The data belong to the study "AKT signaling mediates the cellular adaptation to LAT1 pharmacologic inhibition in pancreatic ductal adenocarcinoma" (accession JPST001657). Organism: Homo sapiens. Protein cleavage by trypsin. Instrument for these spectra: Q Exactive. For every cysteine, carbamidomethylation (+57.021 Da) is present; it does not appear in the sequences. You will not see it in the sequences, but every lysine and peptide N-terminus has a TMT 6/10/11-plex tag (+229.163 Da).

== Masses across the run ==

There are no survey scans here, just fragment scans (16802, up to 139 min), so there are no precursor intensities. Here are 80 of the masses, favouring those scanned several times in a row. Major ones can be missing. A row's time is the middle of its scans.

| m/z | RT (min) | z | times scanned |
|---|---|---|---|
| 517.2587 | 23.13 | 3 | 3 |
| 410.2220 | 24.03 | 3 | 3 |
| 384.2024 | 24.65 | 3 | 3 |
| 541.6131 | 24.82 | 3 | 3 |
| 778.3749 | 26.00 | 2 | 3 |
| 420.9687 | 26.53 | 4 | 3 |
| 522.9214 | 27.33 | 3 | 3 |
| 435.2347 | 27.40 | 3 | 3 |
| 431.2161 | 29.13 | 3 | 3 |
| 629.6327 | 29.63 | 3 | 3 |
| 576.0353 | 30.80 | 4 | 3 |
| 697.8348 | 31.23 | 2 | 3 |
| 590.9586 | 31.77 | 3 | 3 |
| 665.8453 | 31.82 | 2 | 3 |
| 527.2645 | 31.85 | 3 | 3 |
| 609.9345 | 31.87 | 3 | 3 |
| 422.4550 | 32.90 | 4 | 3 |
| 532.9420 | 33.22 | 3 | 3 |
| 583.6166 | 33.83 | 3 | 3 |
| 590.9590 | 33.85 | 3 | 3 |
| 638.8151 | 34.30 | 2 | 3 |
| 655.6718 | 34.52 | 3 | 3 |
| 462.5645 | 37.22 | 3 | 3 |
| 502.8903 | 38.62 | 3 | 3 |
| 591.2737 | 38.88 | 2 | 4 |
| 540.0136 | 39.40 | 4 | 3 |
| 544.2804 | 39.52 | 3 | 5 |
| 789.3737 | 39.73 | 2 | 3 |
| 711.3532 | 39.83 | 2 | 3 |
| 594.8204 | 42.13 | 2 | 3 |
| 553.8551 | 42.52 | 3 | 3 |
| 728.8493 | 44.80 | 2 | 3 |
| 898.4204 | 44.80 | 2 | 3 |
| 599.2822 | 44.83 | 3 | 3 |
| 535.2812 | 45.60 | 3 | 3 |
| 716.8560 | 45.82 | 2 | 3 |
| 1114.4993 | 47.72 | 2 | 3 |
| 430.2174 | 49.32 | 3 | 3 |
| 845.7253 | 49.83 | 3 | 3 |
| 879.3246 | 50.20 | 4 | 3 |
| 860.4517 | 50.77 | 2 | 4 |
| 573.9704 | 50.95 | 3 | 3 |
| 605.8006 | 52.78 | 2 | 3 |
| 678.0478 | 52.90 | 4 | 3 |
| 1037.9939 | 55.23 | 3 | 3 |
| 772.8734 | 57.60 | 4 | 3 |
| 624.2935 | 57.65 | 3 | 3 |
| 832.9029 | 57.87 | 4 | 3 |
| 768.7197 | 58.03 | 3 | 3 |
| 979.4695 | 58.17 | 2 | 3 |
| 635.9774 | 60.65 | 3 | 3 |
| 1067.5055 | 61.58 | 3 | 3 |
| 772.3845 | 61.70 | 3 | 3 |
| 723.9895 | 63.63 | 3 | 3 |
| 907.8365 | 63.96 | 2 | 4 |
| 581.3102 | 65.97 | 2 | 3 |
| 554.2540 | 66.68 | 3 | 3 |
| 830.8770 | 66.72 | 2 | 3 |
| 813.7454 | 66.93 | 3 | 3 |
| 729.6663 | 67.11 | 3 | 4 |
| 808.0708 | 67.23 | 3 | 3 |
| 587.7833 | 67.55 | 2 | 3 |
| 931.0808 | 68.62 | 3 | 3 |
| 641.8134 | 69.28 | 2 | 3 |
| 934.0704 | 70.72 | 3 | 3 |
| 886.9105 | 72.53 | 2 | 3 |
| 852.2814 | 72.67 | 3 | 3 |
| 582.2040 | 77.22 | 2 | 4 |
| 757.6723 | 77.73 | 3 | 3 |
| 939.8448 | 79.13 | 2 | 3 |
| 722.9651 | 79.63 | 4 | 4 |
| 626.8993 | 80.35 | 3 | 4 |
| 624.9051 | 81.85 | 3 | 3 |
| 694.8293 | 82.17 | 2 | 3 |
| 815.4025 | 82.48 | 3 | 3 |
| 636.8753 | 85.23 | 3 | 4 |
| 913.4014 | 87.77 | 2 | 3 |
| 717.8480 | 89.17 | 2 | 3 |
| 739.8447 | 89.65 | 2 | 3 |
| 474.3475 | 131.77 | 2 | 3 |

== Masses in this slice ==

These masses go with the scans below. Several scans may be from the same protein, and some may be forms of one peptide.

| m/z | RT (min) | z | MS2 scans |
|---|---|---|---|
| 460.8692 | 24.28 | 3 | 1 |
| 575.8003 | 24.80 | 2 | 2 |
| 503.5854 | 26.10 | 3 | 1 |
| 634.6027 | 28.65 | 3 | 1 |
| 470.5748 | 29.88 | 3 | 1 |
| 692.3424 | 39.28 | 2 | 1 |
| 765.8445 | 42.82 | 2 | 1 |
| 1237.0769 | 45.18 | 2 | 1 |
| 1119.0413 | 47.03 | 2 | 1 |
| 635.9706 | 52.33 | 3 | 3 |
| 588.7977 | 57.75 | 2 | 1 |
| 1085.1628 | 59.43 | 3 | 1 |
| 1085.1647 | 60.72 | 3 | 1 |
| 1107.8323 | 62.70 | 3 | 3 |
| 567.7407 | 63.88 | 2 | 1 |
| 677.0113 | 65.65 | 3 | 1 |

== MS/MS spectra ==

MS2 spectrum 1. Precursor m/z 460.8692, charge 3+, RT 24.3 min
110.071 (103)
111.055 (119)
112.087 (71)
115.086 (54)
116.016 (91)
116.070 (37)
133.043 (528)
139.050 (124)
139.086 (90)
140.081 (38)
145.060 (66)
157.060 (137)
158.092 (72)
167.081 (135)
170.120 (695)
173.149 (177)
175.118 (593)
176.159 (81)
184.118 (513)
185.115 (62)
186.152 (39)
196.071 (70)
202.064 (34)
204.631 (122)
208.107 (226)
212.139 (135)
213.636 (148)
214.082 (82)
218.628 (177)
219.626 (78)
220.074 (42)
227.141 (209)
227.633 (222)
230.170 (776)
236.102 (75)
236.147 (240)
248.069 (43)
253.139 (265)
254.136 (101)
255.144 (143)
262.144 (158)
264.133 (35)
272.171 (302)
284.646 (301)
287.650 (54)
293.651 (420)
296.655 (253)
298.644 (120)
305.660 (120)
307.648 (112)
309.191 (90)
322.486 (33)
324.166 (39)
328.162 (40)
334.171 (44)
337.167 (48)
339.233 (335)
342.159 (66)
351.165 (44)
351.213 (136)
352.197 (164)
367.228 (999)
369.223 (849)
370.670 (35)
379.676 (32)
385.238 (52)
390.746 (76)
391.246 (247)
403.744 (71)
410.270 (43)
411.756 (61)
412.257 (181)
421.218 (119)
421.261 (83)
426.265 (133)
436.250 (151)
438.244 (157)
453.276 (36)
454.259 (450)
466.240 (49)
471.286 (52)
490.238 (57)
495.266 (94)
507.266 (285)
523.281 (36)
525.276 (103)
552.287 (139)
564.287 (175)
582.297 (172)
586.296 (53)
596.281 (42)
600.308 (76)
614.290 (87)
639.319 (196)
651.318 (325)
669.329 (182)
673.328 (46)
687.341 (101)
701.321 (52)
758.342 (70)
Assignments: b1 (367.228); y3 (369.223); cleaved tag (230.170); y1 (175.118); imm. C(cam) (133.043); b1²⁺ (184.118); b2 (454.259); a1 (339.233); y2 (272.171); b2²⁺ (227.633); y7-H3PO4 (669.329); b2-H2O²⁺ (218.628); y6-H3PO4 (582.297); y3-NH3 (352.197); y4-H3PO4 (438.244); b2-H2O (436.250); y2-NH3 (255.144); y3-H2O (351.213); a2 (426.265); b3-H2O²⁺ (298.644); b3²⁺ (307.648); imm. H (110.071); y5-H3PO4 (525.276); b3 (614.290); y4-H3PO4²⁺ (219.626); y1-NH3 (158.092); imm. R-NH3 (112.087); b5 (758.342); b4-H2O²⁺ (342.159); int(SG) (145.060); y3²⁺ (185.115); a3 (586.296); b4 (701.321); a4 (673.328); b4²⁺ (351.165); int(SC) (248.069); int(SC-CO) (220.074); b3-H2O (596.281); b5-H2O²⁺ (370.670); b5²⁺ (379.676)
Top candidate: HSCSGSS(ph)PPR
Estimated confidence: confident

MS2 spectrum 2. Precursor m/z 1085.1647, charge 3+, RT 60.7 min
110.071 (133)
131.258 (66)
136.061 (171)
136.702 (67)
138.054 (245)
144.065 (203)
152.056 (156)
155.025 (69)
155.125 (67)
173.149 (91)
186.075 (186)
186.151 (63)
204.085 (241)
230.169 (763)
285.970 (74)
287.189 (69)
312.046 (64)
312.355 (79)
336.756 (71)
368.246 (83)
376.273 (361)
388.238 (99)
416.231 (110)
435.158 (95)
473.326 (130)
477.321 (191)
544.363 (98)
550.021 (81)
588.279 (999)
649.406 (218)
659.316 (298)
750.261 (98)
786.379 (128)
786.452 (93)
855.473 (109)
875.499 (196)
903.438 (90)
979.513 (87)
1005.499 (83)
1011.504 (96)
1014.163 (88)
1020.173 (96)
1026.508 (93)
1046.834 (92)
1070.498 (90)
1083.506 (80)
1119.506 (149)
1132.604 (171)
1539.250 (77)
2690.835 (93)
Assignments: b4 (588.279); cleaved tag (230.169); y1 (376.273); b5 (659.316); y4 (649.406); y6 (875.499); y2 (477.321); b9 (1119.506); b2 (416.231); a2 (388.238); b7 (903.438); y18-H3PO4²⁺ (1083.506); b1 (287.189)
Top candidate: GEGDAPFSEPGTTSTQRPS(ph)S(ph)PETATK
Estimated confidence: doubtful
Other contenders: GEGDAPFSEPGTTS(ph)TQRPSS(ph)PETATK, doubtful; GEGDAPFSEPGTT(ph)STQRPSS(ph)PETATK, doubtful; GEGDAPFSEPGT(ph)TSTQRPSS(ph)PETATK, doubtful
The fragments leave the site open.

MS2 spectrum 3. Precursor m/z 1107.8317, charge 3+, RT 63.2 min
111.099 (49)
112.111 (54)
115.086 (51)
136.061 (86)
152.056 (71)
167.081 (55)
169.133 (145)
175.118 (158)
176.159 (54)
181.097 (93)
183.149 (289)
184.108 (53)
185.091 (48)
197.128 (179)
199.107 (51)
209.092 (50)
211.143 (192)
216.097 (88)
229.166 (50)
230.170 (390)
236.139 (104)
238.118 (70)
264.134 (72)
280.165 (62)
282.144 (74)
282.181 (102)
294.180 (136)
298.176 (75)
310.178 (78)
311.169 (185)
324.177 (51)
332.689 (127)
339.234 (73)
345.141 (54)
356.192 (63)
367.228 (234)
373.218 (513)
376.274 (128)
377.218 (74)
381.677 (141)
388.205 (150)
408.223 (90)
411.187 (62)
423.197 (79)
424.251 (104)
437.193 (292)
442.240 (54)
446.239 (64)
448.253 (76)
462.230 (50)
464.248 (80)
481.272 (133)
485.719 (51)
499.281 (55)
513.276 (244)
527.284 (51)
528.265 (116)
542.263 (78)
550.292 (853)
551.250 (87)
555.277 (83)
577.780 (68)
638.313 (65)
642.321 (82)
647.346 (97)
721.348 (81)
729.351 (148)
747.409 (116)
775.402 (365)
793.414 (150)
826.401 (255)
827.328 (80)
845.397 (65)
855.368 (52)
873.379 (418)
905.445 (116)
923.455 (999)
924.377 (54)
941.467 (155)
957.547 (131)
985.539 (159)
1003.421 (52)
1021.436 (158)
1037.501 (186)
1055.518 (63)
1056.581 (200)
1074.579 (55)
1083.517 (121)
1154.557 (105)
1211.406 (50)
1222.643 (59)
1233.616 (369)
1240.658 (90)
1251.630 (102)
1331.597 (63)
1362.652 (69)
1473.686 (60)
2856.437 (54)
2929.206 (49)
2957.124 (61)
Assignments: y9-H3PO4 (923.455); b4-H3PO4 (550.292); y3 (373.218); b6 (873.379); cleaved tag (230.170); y12-H3PO4 (1233.616); b6-H3PO4 (775.402); b6²⁺ (437.193); int(PL-CO) (183.149); y8-H3PO4 (826.401); y5-H3PO4 (513.276); b1 (367.228); b9-H3PO4 (1056.581); int(PL) (211.143); y10-H3PO4 (1037.501); int(PVN) (311.169); int(PV) (197.128); b8-H3PO4 (985.539); y1 (175.118); y9 (1021.436); b6-H3PO4²⁺ (388.205); y7-H3PO4 (729.351); int(PV-CO) (169.133); b3 (481.272); b8 (1083.517); b9 (1154.557); b2 (424.251); int(PLA) (282.181); b5-H3PO4 (647.346); int(PT-H2O) (181.097); int(PVNP) (408.223); int(SQ) (216.097); int(PLSQE) (555.277); y6-H3PO4 (642.321); y7 (827.328); b8²⁺ (542.263); int(PLS) (298.176); int(PPS) (282.144); a1 (339.234); int(PPS-H2O) (264.134); y13-H3PO4 (1362.652); b9²⁺ (577.780); a8 (1055.518); y3-NH3 (356.192); y12 (1331.597); int(PLS-H2O) (280.165); int(PPSE) (411.187); int(PS-H2O) (167.081); y8 (924.377); int(SQE) (345.141); y4-H3PO4 (442.240); b6-H2O (855.368); y9-H2O (1003.421); int(PT) (199.107); b7²⁺ (485.719); b5-H3PO4²⁺ (324.177); y9-H3PO4²⁺ (462.230); int(PS) (185.091)
Top candidate: HGGS(ph)PQPLATT(ph)PLSQEPVNPPSEAS(ph)PTR
Estimated confidence: leaning
Other contenders: HGGS(ph)PQPLATTPLS(ph)QEPVNPPSEAS(ph)PTR, doubtful; HGGS(ph)PQPLAT(ph)TPLSQEPVNPPSEAS(ph)PTR, doubtful
The fragments leave the site open.

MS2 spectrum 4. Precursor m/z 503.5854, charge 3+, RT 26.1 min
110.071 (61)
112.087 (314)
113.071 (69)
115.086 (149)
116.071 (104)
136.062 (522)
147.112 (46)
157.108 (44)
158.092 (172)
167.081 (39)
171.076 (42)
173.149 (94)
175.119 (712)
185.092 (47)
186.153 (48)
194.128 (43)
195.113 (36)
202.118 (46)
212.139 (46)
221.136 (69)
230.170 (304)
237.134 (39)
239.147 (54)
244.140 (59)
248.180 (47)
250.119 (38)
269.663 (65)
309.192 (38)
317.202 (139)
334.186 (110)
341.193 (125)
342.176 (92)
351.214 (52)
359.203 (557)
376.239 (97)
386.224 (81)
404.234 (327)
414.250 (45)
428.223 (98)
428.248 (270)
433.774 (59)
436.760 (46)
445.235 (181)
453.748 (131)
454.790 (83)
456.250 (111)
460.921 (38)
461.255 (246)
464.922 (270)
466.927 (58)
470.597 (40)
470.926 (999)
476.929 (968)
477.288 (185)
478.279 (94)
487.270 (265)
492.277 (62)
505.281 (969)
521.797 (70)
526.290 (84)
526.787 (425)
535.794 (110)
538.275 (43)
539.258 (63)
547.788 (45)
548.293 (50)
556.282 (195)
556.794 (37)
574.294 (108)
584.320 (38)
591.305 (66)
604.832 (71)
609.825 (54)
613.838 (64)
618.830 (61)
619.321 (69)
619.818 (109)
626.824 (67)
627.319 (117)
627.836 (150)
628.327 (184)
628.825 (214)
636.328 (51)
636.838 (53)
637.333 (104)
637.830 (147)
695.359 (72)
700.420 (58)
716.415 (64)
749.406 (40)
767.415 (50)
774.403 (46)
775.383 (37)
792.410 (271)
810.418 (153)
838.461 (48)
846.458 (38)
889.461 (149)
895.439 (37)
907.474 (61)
Assignments: prec-H3PO4³⁺ (470.926); b3 (505.281); y1 (175.119); y3 (359.203); b8-H3PO4²⁺ (526.787); b2 (404.234); imm. R-NH3 (112.087); cleaved tag (230.170); b6²⁺ (428.248); b3-H2O (487.270); y5-H3PO4 (556.282); a3 (477.288); y1-NH3 (158.092); b1 (317.202); y8-H3PO4²⁺ (453.748); y3-H2O (341.193); y4-H3PO4 (428.223); a2 (376.239); y3-NH3 (342.176); b2-H2O (386.224); b7²⁺ (492.277); b10-H3PO4²⁺ (618.830); y2-H2O (244.140); int(PPR) (351.214); y10-H3PO4²⁺ 13C (548.293); b6-NH3 (838.461); int(PS) (185.092); y10-H3PO4²⁺ (547.788); y1-H2O (157.108); int(PS-H2O) (167.081); b4-H2O (584.320); int(PP) (195.113)
Top candidate: SSTPPRQS(ph)PSR
Estimated confidence: confident

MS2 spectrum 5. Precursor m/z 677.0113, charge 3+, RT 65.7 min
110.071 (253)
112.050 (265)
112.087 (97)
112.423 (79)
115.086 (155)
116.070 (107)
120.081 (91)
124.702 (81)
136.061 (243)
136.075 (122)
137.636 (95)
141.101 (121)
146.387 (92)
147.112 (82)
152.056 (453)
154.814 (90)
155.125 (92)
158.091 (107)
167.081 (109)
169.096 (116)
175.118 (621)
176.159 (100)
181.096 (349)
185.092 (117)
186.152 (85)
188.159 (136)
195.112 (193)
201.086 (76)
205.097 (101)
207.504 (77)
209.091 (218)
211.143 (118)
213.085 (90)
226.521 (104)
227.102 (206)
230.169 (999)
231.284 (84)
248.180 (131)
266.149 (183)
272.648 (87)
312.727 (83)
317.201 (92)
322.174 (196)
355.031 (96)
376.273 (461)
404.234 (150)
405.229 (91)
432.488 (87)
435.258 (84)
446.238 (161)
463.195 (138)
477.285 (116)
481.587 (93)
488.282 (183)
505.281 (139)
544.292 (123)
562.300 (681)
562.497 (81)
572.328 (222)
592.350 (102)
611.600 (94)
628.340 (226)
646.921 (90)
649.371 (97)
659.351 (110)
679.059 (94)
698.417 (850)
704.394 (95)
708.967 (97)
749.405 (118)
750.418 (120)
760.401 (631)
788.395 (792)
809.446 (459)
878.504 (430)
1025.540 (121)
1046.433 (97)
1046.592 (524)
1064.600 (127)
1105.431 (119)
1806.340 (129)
Assignments: cleaved tag (230.169); y6 (698.417); b6 (788.395); b4 (562.300); a6 (760.401); y1 (175.118); y10-H3PO4 (1046.592); y8-H3PO4 (878.504); y11-H3PO4²⁺ (572.328); int(PPA) (266.149); y4 (488.282); b2 (404.234); b3 (505.281); b4-H2O (544.292); a3 (477.285); b5 (659.351); y1-NH3 (158.091); imm. R-NH3 (112.087); b1 (317.201)
Top candidate: SSTGPEPPAPT(ph)PLLAER
Estimated confidence: confident

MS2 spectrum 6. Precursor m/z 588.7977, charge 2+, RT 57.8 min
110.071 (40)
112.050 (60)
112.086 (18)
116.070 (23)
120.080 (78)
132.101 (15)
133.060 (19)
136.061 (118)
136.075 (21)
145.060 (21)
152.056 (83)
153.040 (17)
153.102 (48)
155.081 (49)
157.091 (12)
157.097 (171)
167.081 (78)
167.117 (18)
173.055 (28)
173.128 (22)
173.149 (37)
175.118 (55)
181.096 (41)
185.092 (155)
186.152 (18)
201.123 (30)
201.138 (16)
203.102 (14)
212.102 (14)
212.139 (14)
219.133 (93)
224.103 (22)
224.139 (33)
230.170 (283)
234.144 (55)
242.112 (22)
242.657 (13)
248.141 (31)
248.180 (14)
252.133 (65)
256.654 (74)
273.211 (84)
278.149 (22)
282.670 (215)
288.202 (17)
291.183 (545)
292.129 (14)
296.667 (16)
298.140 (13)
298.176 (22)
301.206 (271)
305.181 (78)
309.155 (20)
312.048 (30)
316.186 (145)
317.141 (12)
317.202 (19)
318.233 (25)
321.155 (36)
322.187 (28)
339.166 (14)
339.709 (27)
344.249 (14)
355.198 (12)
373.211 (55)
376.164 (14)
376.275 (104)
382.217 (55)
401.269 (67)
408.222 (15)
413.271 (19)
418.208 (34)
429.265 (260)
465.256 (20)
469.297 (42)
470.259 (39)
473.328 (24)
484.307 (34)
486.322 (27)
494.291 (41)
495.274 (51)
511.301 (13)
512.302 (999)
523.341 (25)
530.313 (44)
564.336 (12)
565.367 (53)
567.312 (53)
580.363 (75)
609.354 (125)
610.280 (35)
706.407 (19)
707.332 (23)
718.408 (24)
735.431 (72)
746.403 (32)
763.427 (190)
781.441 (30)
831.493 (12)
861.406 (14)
Assignments: b3-H3PO4 (512.302); cleaved tag (230.170); b1 (301.206); b2 (429.265); b6-H3PO4 (763.427); y3 (316.186); b4-H3PO4 (609.354); y2 (219.133); a1 (273.211); a2 (401.269); int(PPG) (252.133); y4 (373.211); y6 (567.312); y5 (470.259); b3 (610.280); y2-H2O (201.123); b4 (707.332); int(GPS-H2O) (224.103); int(GPS) (242.112); y3-H2O (298.176); b5-H3PO4 (706.407); y1 (132.101); b6 (861.406); int(PGPS) (339.166); y4-H2O (355.198)
Top candidate: AQT(ph)PPGPSL
Estimated confidence: confident

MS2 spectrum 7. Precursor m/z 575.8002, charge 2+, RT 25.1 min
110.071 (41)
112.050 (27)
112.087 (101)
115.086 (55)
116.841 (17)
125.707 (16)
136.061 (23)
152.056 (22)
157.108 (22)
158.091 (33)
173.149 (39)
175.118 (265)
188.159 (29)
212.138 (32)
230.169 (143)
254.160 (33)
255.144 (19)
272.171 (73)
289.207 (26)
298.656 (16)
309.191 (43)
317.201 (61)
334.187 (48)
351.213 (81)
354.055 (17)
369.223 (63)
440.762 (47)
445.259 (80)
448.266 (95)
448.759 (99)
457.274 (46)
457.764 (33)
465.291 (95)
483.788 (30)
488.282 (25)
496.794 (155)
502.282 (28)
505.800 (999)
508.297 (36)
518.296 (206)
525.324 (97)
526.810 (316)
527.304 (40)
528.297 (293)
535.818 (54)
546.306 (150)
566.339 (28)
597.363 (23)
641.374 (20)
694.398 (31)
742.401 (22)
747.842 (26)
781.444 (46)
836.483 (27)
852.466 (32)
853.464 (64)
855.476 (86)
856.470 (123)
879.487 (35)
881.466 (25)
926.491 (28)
Assignments: prec-H3PO4²⁺ (526.810); b3-H3PO4 (528.297); y1 (175.118); cleaved tag (230.169); imm. R-NH3 (112.087); y4 (525.324); int(PPR) (351.213); b2 (445.259); b1 (317.201); y4-NH3 (508.297); y1-NH3 (158.091); a1 (289.207); y1-H2O (157.108)
Top candidate: SQT(ph)PPRR
Estimated confidence: fairly confident
Other contenders: SQT(ph)PRPR, doubtful
The peaks leave doubt about the order of one residue pair.

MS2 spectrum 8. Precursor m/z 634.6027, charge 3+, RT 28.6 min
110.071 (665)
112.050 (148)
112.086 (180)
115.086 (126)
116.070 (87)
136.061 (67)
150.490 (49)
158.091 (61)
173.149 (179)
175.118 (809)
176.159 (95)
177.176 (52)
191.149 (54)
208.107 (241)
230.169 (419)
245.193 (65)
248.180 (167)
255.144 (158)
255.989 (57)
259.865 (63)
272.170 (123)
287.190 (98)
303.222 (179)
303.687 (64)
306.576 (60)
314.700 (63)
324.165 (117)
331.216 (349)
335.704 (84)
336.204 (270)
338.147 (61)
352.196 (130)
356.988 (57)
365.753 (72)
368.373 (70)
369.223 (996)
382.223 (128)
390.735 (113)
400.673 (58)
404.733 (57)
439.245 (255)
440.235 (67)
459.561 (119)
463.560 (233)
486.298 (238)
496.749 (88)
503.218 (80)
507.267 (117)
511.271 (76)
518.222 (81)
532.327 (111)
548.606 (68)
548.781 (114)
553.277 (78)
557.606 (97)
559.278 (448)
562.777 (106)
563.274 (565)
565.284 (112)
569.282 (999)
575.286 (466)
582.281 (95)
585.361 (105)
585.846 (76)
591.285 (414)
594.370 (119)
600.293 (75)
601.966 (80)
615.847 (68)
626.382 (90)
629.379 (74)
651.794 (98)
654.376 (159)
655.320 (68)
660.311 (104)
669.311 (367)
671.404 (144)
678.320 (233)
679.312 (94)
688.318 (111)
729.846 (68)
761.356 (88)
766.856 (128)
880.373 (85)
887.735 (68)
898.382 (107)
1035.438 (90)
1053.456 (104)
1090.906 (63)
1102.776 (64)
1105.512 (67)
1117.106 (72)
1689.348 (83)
Relative to scan 1, the neutral mass is about 521.20 Da heavier. Recurring here: that scan's y1, y2 and y3.
Assignments: y3 (369.223); y1 (175.118); imm. H (110.071); cleaved tag (230.169); b9-H3PO4²⁺ (591.285); b1 (331.216); b4²⁺ (336.204); b6-H3PO4²⁺ (439.245); imm. R-NH3 (112.086); a1 (303.222); b4-NH3 (654.376); y2-NH3 (255.144); b4 (671.404); y3-NH3 (352.196); y2 (272.170); b8-H3PO4²⁺ (562.777); y1-NH3 (158.091); b5²⁺ (404.733)
Top candidate: TPSRHS(ph)CSGSS(ph)PPR
Estimated confidence: leaning
Other contenders: TPSRHSCS(ph)GSS(ph)PPR, doubtful; TPSRHS(ph)CSGS(ph)SPPR, doubtful
The fragments leave the site open.

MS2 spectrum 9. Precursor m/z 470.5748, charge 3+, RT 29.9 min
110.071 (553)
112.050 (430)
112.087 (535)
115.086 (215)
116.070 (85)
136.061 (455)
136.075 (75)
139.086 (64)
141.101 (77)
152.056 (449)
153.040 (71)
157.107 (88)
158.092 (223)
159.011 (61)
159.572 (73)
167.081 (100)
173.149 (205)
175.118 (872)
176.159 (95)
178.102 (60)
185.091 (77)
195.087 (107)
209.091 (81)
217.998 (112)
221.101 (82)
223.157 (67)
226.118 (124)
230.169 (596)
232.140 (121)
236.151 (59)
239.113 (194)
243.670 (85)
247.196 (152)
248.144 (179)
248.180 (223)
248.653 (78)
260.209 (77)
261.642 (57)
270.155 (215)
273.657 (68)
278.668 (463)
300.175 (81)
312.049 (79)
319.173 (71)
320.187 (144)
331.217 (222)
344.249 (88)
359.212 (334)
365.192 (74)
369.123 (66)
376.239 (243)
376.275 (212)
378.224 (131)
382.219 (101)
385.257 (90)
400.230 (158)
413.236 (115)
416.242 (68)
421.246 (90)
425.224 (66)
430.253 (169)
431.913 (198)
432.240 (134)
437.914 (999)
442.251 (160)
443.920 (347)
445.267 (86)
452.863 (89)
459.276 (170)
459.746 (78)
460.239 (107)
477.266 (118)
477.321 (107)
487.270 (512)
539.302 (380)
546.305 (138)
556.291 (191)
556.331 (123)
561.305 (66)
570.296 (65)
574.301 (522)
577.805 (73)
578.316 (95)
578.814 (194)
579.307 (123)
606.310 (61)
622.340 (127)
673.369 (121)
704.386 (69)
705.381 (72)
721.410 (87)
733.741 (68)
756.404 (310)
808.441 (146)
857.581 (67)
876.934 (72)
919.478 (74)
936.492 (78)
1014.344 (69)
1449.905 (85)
Assignments: prec-H3PO4³⁺ (437.914); y1 (175.118); cleaved tag (230.169); imm. R-NH3 (112.087); b3 (574.301); b2 (487.270); y4²⁺ (278.668); y4-NH3 (539.302); b1 (359.212); b5-H3PO4 (756.404); y1-NH3 (158.092); y2 (331.217); y4-NH3²⁺ (270.155); b3-H2O (556.291); y3 (459.276); y3-NH3 (442.251); y5-H3PO4²⁺ (320.187); a3 (546.305); y4 (556.331); b4 (673.369); y8-H3PO4²⁺ (477.266); y7-H3PO4²⁺ (413.236); int(PQR) (382.219); y1-H2O (157.107)
Top candidate: EQSVT(ph)PQRR
Estimated confidence: confident

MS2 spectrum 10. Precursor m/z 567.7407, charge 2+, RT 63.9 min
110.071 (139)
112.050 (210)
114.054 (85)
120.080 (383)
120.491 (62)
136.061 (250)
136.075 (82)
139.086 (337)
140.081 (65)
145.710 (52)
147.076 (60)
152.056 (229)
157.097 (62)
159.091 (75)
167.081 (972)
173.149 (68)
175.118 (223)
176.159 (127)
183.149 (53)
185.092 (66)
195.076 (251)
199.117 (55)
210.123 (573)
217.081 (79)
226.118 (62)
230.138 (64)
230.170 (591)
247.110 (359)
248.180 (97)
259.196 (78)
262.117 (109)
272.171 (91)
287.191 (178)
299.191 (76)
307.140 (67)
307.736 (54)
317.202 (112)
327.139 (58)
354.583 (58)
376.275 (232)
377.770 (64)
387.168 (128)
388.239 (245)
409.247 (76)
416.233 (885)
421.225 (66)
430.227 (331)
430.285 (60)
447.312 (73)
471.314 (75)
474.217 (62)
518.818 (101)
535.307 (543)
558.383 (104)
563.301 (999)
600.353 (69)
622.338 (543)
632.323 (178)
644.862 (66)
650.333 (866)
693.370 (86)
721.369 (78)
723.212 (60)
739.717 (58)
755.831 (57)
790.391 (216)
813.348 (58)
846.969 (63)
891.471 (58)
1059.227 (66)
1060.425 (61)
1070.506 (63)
Assignments: b3 (563.301); b2 (416.233); b4 (650.333); cleaved tag (230.170); a3 (535.307); a4 (622.338); imm. F (120.080); y2 (247.110); a2 (388.239); b6-H3PO4 (790.391); b4-H2O (632.323); b1 (287.191); y4-H3PO4 (387.168); a5 (693.370); a1 (259.196); b5 (721.369)
Top candidate: GEFSAS(ph)PM
Estimated confidence: confident

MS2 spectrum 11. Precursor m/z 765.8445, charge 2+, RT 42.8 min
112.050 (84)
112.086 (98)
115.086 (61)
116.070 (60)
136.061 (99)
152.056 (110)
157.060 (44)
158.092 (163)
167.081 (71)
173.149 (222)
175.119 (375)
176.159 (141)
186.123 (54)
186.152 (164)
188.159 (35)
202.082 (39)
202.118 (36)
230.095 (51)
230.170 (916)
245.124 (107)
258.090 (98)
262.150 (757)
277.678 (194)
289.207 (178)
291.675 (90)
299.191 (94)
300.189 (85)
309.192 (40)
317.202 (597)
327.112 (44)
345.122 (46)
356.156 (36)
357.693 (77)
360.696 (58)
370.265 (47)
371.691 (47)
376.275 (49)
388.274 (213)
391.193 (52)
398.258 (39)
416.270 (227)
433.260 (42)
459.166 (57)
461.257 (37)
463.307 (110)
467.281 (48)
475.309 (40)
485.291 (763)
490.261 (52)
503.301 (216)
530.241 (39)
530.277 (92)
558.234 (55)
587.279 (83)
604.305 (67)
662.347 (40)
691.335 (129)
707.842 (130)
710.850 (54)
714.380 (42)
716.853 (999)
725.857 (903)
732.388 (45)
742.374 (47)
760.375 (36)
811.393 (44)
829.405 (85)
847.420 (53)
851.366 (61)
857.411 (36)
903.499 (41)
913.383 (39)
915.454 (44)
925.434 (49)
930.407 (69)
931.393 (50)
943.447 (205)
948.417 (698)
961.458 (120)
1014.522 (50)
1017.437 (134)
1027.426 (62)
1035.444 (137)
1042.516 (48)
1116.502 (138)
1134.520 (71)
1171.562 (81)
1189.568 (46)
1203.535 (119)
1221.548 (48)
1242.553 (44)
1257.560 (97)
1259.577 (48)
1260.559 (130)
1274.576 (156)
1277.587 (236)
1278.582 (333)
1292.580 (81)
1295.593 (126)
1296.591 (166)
Assignments: prec-H3PO4²⁺ (716.853); cleaved tag (230.170); b3-H3PO4 (485.291); y2 (262.150); y8 (948.417); b1 (317.202); y1 (175.119); b2 (416.270); a2 (388.274); b7-H3PO4 (943.447); a1 (289.207); y1-NH3 (158.092); y10-H3PO4 (1116.502); y9-H3PO4 (1017.437); y6 (691.335); y2-NH3 (245.124); int(PC) (258.090); imm. R-NH3 (112.086); b6-H3PO4 (829.405); y5-NH3 (587.279); b9-H3PO4 (1171.562); y8-H2O (930.407); y5 (604.305); y7 (851.366); int(PCSN) (459.166); int(PCSNV) (558.234); y4 (490.261); y3 (391.193); int(PC-CO) (230.095); y8-NH3 (931.393); b8-H3PO4 (1042.516); b5-H3PO4 (742.374); int(PCS) (345.122); int(PCS-H2O) (327.112); int(SN) (202.082); b2-H2O (398.258)
Top candidate: SVS(ph)PCSNVESR
Estimated confidence: confident

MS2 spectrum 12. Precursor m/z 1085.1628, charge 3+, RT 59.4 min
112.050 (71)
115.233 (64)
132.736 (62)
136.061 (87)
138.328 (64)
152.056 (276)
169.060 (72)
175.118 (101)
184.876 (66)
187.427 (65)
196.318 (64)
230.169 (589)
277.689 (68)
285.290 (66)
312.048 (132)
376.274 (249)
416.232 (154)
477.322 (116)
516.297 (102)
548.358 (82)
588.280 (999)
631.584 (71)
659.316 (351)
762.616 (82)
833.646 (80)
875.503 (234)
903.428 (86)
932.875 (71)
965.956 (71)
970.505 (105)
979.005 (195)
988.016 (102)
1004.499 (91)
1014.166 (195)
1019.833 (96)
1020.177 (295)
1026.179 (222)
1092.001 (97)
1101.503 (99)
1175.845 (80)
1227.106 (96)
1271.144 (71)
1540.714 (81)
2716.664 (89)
Assignments: b4 (588.280); cleaved tag (230.169); b5 (659.316); y1 (376.274); y6 (875.503); y17-H3PO4²⁺ (979.005); b2 (416.232); y2 (477.322); b9-H3PO4 (1101.503); y3 (548.358)
Top candidate: GEGDAPFS(ph)EPGTTSTQRPSS(ph)PETATK
Estimated confidence: tentative
Other contenders: GEGDAPFS(ph)EPGTTSTQRPS(ph)SPETATK, doubtful; GEGDAPFS(ph)EPGTTS(ph)TQRPSSPETATK, doubtful; GEGDAPFS(ph)EPGTT(ph)STQRPSSPETATK, doubtful
The fragments leave the site open.

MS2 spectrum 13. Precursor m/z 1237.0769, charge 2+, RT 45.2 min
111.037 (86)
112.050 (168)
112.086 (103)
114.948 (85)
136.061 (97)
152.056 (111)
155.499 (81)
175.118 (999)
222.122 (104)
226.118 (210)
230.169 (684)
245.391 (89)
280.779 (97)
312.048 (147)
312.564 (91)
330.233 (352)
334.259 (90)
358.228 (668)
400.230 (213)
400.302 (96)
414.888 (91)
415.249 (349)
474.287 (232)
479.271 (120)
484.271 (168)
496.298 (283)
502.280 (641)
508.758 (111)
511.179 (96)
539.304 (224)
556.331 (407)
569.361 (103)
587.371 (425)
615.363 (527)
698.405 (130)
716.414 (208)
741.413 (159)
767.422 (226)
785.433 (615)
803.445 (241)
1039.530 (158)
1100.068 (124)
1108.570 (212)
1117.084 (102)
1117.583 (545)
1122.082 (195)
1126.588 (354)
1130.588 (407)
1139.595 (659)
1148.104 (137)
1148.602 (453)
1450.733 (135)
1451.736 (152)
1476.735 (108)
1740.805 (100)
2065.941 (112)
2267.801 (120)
Assignments: y1 (175.118); cleaved tag (230.169); b1 (358.228); b3 (502.280); b6-H2O (785.433); b4 (615.363); a4 (587.371); y4 (556.331); a1 (330.233); b2 (415.249); b6 (803.445); a3 (474.287); y4-NH3 (539.304); int(PQ) (226.118); b5 (716.414); b3-H2O (484.271); b5-H2O (698.405); imm. R-NH3 (112.086)
Top candidate: QGSITSPQANEQS(ph)VT(ph)PQRR
Estimated confidence: leaning
Other contenders: QGSITS(ph)PQANEQSVT(ph)PQRR, doubtful
The fragments leave the site open.

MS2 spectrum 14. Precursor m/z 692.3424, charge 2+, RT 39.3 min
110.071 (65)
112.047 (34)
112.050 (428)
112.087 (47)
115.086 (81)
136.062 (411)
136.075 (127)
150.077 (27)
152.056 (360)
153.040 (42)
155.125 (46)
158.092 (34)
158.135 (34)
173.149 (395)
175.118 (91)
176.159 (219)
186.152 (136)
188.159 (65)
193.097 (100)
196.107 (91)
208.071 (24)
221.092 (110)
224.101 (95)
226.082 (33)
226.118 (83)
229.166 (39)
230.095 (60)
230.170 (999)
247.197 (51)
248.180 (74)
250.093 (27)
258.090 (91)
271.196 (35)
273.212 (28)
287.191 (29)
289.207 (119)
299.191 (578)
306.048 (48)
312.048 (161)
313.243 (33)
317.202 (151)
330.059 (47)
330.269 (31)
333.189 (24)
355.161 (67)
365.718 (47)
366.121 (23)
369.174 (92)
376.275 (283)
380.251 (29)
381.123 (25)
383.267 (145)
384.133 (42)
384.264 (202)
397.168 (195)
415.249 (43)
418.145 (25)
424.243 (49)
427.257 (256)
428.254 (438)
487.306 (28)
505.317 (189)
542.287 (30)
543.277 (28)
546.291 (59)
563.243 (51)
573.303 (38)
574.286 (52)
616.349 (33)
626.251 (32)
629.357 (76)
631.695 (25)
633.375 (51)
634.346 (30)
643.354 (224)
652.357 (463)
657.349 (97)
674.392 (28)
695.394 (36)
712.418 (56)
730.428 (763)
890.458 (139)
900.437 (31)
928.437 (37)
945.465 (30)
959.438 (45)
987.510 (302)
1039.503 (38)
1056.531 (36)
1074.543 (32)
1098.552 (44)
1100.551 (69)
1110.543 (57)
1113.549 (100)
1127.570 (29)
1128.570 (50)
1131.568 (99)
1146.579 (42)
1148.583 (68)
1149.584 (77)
Assignments: cleaved tag (230.170); y4 (730.428); y6 (987.510); y1 (376.275); prec-H3PO4²⁺ (643.354); b1 (397.168); y2 (505.317); y5 (890.458); a1 (369.174); int(PQE) (355.161); y4-H2O (712.418); y3 (633.375); y4²⁺ (365.718); y3-NH3 (616.349); a3 (626.251); y2-H2O (487.306)
Top candidate: S(ph)PCPQEK
Estimated confidence: confident

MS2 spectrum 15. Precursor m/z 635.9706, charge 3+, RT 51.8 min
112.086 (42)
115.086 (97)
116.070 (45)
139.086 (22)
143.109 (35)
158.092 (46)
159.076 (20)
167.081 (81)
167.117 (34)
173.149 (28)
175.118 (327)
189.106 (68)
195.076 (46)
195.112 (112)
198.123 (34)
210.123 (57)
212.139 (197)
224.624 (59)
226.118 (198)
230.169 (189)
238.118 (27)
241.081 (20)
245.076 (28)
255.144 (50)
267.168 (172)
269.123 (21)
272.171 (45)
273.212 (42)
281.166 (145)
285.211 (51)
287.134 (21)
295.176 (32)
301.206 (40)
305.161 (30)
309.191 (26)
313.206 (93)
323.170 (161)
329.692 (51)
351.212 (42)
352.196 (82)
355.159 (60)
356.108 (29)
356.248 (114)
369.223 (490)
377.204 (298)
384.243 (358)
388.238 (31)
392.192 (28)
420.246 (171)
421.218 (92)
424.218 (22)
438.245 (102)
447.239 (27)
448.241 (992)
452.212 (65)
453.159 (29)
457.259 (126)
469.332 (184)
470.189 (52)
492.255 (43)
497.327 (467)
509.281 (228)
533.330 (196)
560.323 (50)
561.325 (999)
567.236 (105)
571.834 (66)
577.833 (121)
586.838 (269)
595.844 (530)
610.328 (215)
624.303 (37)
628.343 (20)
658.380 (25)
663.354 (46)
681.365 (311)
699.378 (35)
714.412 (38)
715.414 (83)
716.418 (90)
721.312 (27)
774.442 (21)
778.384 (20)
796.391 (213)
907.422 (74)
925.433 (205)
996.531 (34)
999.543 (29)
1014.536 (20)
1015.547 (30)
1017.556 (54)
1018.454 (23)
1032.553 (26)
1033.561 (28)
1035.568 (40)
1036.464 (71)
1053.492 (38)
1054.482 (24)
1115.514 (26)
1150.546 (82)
Assignments: b3 (561.325); b2 (448.241); y3 (369.223); b3-CH4SO (497.327); b2-CH4SO (384.243); y1 (175.118); y7-H3PO4 (681.365); b1 (377.204); y5-H3PO4 (509.281); y6-H3PO4 (610.328); y8-H3PO4 (796.391); y9-H3PO4 (925.433); int(PQ) (226.118); a3 (533.330); cleaved tag (230.169); a2 (420.246); int(PPQ) (323.170); int(PP) (195.112); y10-H2O²⁺ (567.236); y4-H3PO4 (438.245); y11-H3PO4 (1150.546); y3-NH3 (352.196); int(PPQE) (452.212); int(PQE) (355.159); int(PQED) (470.189); y2-NH3 (255.144); y1-NH3 (158.092); y2 (272.171); y3-H2O (351.212); imm. R-NH3 (112.086); y10-H3PO4 (1053.492); y12-H3PO4²⁺ (624.303); int(PP-CO) (167.117); int(PQ-CO) (198.123); int(ED) (245.076); y13-NH3²⁺ (721.312); b4 (658.380)
Top candidate: M(ox)ALPPQEDATAS(ph)PPR
Estimated confidence: fairly confident

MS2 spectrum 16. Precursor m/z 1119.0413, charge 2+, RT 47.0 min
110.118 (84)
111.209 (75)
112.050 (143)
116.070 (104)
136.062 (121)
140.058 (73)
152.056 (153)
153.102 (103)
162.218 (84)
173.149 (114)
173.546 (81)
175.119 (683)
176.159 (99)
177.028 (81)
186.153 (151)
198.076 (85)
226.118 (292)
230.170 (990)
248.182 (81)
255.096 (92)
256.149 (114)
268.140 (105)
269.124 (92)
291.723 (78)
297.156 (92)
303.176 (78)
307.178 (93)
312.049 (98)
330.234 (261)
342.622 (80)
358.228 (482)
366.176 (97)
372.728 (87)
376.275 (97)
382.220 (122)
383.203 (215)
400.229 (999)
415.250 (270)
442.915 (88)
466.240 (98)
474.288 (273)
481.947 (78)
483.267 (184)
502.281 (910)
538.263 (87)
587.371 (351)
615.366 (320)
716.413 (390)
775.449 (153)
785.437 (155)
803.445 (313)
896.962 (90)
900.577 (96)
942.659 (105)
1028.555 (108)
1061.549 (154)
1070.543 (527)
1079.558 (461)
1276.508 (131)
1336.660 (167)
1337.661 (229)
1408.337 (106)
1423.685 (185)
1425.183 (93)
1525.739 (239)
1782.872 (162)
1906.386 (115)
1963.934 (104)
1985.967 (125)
Assignments: y3 (400.229); cleaved tag (230.170); b3 (502.281); y1 (175.119); b1 (358.228); b5 (716.413); a4 (587.371); b4 (615.366); b6 (803.445); int(PQ) (226.118); a3 (474.288); b2 (415.250); a1 (330.234); y12-H3PO4 13C (1337.661); y3-NH3 (383.203); y13-H3PO4 (1423.685); y4-H3PO4 (483.267); y12-H3PO4 (1336.660); b6-H2O (785.437); a6 (775.449); y3-H2O (382.220); b8 (1028.555); int(PQA) (297.156); y2 (303.176)
Top candidate: QGSITSPQANEQSVT(ph)PQR
Estimated confidence: confident

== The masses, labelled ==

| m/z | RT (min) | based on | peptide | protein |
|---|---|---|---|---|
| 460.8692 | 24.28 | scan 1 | HSCSGSS(ph)PPR | SRRM2 |
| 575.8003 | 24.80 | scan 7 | SQT(ph)PPRR | SRRM2 |
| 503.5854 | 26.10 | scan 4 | SSTPPRQS(ph)PSR | SRRM2 |
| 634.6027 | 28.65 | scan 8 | TPSRHS(ph)CSGSS(ph)PPR (site uncertain) | SRRM2 |
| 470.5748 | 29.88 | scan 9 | EQSVT(ph)PQRR | SRRM2 |
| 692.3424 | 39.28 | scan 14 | S(ph)PCPQEK | SRRM2 |
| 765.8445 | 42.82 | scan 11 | SVS(ph)PCSNVESR | SRRM2 |
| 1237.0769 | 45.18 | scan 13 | QGSITSPQANEQS(ph)VT(ph)PQRR (site uncertain) | SRRM2 |
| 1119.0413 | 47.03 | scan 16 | QGSITSPQANEQSVT(ph)PQR | SRRM2 |
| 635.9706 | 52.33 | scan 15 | M(ox)ALPPQEDATAS(ph)PPR | SRRM2 |
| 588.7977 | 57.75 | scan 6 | AQT(ph)PPGPSL | SRRM2 |
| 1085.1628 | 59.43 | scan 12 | GEGDAPFS(ph)EPGTTSTQRPSS(ph)PETATK (only a guess) | SRRM2, if the peptide is right |
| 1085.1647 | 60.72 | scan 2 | GEGDAPFSEPGTTSTQRPS(ph)S(ph)PETATK (only a guess) | SRRM2, if the peptide is right |
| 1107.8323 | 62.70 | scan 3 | HGGS(ph)PQPLATT(ph)PLSQEPVNPPSEAS(ph)PTR (site uncertain) | SRRM2 |
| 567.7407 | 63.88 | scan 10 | GEFSAS(ph)PM | SRRM2 |
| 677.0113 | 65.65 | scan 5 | SSTGPEPPAPT(ph)PLLAER | SRRM2 |

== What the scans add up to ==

- Scans 1, 3, 4, 5, 6, 7, 8, 9, 10, 11, 13, 14, 15 and 16: 14 peptides of Serine/arginine repetitive matrix protein 2 (SRRM2, Q9UQ35). These scans cover residues 357-401, 790-796, 852-870, 885-898, 901-911, 952-962, 1001-1009, 1014-1020, 1119-1126 and 1168-1182 of its 2752 residues. Scans 2 and 12 may belong here too.